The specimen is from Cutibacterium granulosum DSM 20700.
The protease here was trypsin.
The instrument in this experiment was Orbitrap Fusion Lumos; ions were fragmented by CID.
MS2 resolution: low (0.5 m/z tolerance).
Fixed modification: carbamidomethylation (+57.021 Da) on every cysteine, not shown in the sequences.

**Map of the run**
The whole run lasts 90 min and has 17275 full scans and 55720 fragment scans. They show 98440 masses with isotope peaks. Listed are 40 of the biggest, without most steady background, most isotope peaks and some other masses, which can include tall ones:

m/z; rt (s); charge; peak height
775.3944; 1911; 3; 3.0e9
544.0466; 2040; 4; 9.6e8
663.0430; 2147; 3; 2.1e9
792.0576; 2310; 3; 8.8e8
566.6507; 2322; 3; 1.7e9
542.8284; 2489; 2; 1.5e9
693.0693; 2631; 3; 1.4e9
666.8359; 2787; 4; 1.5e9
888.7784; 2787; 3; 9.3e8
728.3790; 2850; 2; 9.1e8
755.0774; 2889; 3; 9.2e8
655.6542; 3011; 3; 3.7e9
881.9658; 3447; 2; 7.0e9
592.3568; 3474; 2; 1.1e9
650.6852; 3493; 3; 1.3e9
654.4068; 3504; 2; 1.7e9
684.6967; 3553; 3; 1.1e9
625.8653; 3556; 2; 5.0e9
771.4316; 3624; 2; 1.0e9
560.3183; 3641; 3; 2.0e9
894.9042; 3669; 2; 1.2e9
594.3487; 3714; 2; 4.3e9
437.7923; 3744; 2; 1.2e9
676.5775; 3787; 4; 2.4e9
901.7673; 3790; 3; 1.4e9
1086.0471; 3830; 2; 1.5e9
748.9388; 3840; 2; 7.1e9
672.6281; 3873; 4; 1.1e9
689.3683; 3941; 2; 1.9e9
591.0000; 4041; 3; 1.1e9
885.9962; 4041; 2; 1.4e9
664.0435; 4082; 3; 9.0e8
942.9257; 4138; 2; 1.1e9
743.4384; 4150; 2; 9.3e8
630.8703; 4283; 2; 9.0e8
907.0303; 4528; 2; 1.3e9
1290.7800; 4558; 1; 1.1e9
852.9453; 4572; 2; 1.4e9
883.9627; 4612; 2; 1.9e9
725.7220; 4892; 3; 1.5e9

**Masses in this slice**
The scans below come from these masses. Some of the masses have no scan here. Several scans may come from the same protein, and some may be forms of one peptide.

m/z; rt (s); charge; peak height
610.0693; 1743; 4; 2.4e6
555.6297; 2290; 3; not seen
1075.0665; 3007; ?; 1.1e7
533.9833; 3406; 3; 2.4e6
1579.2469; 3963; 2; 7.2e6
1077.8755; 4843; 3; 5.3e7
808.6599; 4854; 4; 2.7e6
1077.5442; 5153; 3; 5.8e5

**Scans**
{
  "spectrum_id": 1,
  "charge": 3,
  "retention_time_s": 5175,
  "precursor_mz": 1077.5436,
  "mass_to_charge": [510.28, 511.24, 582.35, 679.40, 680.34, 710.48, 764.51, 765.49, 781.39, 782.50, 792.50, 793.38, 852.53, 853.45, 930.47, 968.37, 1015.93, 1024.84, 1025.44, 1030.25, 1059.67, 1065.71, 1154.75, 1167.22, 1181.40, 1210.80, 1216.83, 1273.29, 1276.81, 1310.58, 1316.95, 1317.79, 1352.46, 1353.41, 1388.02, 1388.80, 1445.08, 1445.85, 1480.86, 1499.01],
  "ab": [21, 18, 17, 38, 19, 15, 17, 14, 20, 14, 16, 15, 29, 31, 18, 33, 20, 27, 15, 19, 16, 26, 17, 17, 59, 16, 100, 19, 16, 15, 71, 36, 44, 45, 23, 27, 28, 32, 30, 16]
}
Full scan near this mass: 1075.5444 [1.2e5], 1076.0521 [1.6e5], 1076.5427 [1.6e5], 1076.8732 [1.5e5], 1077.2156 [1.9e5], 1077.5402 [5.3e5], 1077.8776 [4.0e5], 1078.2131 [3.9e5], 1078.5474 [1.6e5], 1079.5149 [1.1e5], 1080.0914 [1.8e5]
Suggested sequence: SALANAASIASLLLTTETLVVDKPDDEDDDK, 90%
Peak assignments: y22++ = 1216.83; y24++ = 1316.95; y21++ = 1181.40; y25++ = 1352.46; y17++ = 968.37; b10-NH3+ = 853.45; b10-H2O+ = 852.53; y27++ = 1445.08; y18++ or y29+++ = 1024.84; y26++ = 1388.02; b6-H2O+ = 510.28; b9-H2O+ = 781.39; y23++ = 1273.29; y8-H2O+ = 930.47; b7-NH3+ = 582.35; b16+ = 1499.01

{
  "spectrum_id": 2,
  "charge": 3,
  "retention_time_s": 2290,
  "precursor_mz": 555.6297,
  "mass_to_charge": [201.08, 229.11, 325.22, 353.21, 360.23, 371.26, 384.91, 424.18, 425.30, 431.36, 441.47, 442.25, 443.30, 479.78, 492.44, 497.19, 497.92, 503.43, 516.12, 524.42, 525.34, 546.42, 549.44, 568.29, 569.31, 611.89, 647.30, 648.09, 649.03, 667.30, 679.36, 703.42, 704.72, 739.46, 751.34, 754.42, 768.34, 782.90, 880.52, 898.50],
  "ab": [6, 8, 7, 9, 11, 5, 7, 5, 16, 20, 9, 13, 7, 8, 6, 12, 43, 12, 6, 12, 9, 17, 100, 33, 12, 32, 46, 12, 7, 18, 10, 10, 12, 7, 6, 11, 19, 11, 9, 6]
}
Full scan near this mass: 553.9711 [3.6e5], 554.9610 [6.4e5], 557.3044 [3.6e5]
Suggested sequence: no peptide assigned

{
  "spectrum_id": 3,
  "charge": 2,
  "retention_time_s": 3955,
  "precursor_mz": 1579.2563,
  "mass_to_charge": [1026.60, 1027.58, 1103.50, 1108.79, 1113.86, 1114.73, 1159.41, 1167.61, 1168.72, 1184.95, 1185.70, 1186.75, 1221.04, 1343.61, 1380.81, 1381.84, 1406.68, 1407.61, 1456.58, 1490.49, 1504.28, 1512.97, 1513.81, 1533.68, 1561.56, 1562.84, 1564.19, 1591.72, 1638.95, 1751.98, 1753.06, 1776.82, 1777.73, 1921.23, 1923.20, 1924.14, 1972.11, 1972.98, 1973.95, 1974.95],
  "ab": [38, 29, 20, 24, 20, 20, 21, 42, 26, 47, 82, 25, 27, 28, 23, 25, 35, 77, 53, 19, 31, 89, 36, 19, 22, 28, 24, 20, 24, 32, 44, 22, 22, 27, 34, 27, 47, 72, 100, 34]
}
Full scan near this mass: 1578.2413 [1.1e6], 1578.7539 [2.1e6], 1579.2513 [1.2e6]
Suggested sequence: no peptide assigned

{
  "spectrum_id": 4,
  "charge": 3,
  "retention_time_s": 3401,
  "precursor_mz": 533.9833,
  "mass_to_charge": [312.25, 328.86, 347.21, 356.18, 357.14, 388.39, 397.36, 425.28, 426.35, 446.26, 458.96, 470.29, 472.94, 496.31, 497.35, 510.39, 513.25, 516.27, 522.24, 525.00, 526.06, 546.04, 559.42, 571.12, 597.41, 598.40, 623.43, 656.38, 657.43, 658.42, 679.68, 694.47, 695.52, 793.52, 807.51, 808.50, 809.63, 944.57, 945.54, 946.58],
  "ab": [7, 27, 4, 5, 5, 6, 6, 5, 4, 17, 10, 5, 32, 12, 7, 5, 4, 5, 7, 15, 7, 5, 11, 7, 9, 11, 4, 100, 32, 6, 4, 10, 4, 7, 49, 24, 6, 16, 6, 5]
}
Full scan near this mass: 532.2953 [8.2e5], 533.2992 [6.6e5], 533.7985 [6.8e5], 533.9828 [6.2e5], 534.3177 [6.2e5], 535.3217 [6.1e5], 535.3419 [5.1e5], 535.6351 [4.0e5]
Suggested sequence: (pyro)-QRLEAILHPLVTAR, 99%
Peak assignments: y6+ = 656.38; b7+ = 807.51; y6+ M+1 = 657.43; b8++ = 472.94; y6++ = 328.86; b7+ M+1 = 808.50; y4+ = 446.26; b8+ = 944.57; y5+ = 559.42; b6+ = 694.47; y7+ = 793.52; y7++ = 397.36; b8+ M+1 = 945.54; y10++ = 546.04; b6+ M+1 = 695.52; y3+ = 347.21

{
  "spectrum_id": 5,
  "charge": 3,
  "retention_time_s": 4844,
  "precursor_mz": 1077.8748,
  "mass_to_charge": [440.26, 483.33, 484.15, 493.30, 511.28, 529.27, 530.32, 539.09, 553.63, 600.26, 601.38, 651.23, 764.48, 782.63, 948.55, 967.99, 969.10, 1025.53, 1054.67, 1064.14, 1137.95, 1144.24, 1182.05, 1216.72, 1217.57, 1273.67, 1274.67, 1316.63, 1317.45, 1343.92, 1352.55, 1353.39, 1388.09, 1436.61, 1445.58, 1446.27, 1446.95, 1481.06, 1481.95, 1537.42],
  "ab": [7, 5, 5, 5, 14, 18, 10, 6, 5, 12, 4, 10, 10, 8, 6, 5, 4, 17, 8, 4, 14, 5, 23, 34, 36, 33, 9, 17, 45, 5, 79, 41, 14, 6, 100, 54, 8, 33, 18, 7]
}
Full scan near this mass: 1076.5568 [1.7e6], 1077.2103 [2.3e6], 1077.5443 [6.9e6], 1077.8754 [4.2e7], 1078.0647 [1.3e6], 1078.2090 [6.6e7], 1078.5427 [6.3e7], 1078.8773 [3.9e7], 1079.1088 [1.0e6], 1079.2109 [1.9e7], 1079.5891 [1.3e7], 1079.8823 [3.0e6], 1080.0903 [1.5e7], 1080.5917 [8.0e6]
Against scan 1, the neutral mass is about 0.99 Da heavier. The peaks in common include scan 1's y17++, y22++, y24++, y25++ and y26++.
Suggested sequence: SALAN(deam)AASIASLLLTTETLVVDKPDDEDDDK, 75%
Peak assignments: y27++ = 1445.58; y25++ = 1352.55; y22++ = 1216.72; y28++ = 1481.06; b24-H2O++ = 1182.05; b6+ = 529.27; y29+++ = 1025.53; y24++ = 1316.63; b6-H2O+ = 511.28; y26++ = 1388.09; y20++ = 1137.95; b7+ = 600.26; b12-NH3+ = 1054.67; b5-H2O+ = 440.26; y29++ = 1537.42; y8+ = 948.55; y17++ = 967.99; b7+ M+1 = 601.38

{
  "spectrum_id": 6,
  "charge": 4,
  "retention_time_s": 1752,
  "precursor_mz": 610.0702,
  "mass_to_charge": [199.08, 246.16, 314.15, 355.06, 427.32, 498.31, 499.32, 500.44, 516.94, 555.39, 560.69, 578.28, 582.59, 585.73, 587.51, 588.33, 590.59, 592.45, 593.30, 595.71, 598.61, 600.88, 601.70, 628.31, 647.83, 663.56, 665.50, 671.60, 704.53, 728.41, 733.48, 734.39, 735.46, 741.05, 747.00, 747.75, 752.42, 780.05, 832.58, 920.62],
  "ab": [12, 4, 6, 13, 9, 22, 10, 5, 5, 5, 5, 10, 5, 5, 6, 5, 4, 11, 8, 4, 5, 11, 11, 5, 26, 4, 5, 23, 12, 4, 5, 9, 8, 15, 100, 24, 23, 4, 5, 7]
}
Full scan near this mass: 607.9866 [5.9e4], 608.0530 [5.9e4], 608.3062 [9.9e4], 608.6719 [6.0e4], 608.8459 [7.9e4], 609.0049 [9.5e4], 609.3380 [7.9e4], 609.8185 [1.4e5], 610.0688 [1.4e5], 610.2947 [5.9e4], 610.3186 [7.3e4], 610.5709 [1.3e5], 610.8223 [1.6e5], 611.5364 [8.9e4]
Suggested sequence: LAVADHVIDTSGALEELDAKVDR, 70%
Peak assignments: b15++ = 747.00; y14++ = 752.42; b4+ = 355.06; y16+++ = 578.28; b12++ = 590.59

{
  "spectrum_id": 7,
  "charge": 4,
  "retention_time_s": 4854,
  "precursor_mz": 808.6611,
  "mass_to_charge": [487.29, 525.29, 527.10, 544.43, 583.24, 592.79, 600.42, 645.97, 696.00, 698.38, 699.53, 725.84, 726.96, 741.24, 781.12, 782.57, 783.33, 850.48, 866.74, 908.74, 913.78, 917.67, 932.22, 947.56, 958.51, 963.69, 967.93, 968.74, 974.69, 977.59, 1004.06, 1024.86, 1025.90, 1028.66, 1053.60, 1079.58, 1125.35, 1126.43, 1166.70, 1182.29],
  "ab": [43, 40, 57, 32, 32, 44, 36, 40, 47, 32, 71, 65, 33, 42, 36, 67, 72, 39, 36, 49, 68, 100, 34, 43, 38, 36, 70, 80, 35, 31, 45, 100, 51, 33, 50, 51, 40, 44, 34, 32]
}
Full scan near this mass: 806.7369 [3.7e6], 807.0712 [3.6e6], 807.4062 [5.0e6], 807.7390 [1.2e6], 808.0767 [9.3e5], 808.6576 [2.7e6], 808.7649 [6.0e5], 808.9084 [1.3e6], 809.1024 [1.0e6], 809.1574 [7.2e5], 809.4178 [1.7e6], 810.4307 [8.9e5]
Suggested sequence: SALAN(deam)AASIASLLLTTETLVVDKPDDEDDDK, 65% or SALANAASIASLLLTTETLVVDKPDDEDDDK picked at isotope +1, 15%
The extra dalton could be deamidation or an isotope peak.
Peak assignments for the leading candidate: y18++ = 1024.86; y16++ = 917.67; y17++ = 967.93; y17+++ or y11++ = 645.97; b11+ = 958.51; b7+ = 600.42

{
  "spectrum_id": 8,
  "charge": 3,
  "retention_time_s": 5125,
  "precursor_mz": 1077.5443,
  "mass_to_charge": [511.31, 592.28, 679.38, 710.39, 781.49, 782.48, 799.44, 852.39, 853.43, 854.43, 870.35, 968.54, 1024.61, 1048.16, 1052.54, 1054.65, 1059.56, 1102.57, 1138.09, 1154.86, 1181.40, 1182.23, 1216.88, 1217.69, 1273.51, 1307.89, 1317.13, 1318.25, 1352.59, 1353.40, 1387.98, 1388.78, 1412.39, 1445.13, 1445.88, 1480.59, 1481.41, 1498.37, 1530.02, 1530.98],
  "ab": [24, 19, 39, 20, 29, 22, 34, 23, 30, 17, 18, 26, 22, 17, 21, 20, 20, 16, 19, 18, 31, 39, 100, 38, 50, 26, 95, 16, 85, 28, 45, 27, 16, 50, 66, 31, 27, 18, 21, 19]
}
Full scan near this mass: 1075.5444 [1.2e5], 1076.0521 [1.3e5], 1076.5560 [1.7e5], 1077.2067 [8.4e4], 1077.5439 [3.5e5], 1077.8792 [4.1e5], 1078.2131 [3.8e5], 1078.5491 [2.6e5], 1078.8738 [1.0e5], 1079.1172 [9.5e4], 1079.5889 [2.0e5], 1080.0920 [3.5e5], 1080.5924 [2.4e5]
Same precursor as scan 1. The peaks in common include scan 1's y21++, y22++, y23++, y24++, y25++, y26++ and y27++.
Suggested sequence: SALANAASIASLLLTTETLVVDKPDDEDDDK, 90%
Peak assignments: y22++ = 1216.88; y24++ = 1317.13; y25++ = 1352.59; y23++ = 1273.51; y27++ = 1445.13; y26++ = 1387.98; b9+ = 799.44; y21++ = 1181.40; y28++ = 1480.59; b10-NH3+ = 853.43; b9-H2O+ = 781.49; y24-H2O++ = 1307.89; b6-NH3+ = 511.31; b10-H2O+ = 852.39; y18++ = 1024.61; b12-H2O+ = 1052.54; y9-NH3+ = 1059.56; b10+ = 870.35; b10-NH3+ M+1 = 854.43

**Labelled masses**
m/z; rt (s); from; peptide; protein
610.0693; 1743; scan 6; LAVADHVIDTSGALEELDAKVDR (uncertain); coaE, if the peptide is right
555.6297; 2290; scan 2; no label; -
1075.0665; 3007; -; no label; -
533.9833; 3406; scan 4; (pyro)-QRLEAILHPLVTAR; coaE
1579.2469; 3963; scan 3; no label; -
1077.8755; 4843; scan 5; SALAN(deam)AASIASLLLTTETLVVDKPDDEDDDK (uncertain); groEL, if the peptide is right
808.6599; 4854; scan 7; SALAN(deam)AASIASLLLTTETLVVDKPDDEDDDK (uncertain); groEL, if the peptide is right
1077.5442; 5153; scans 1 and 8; SALANAASIASLLLTTETLVVDKPDDEDDDK; groEL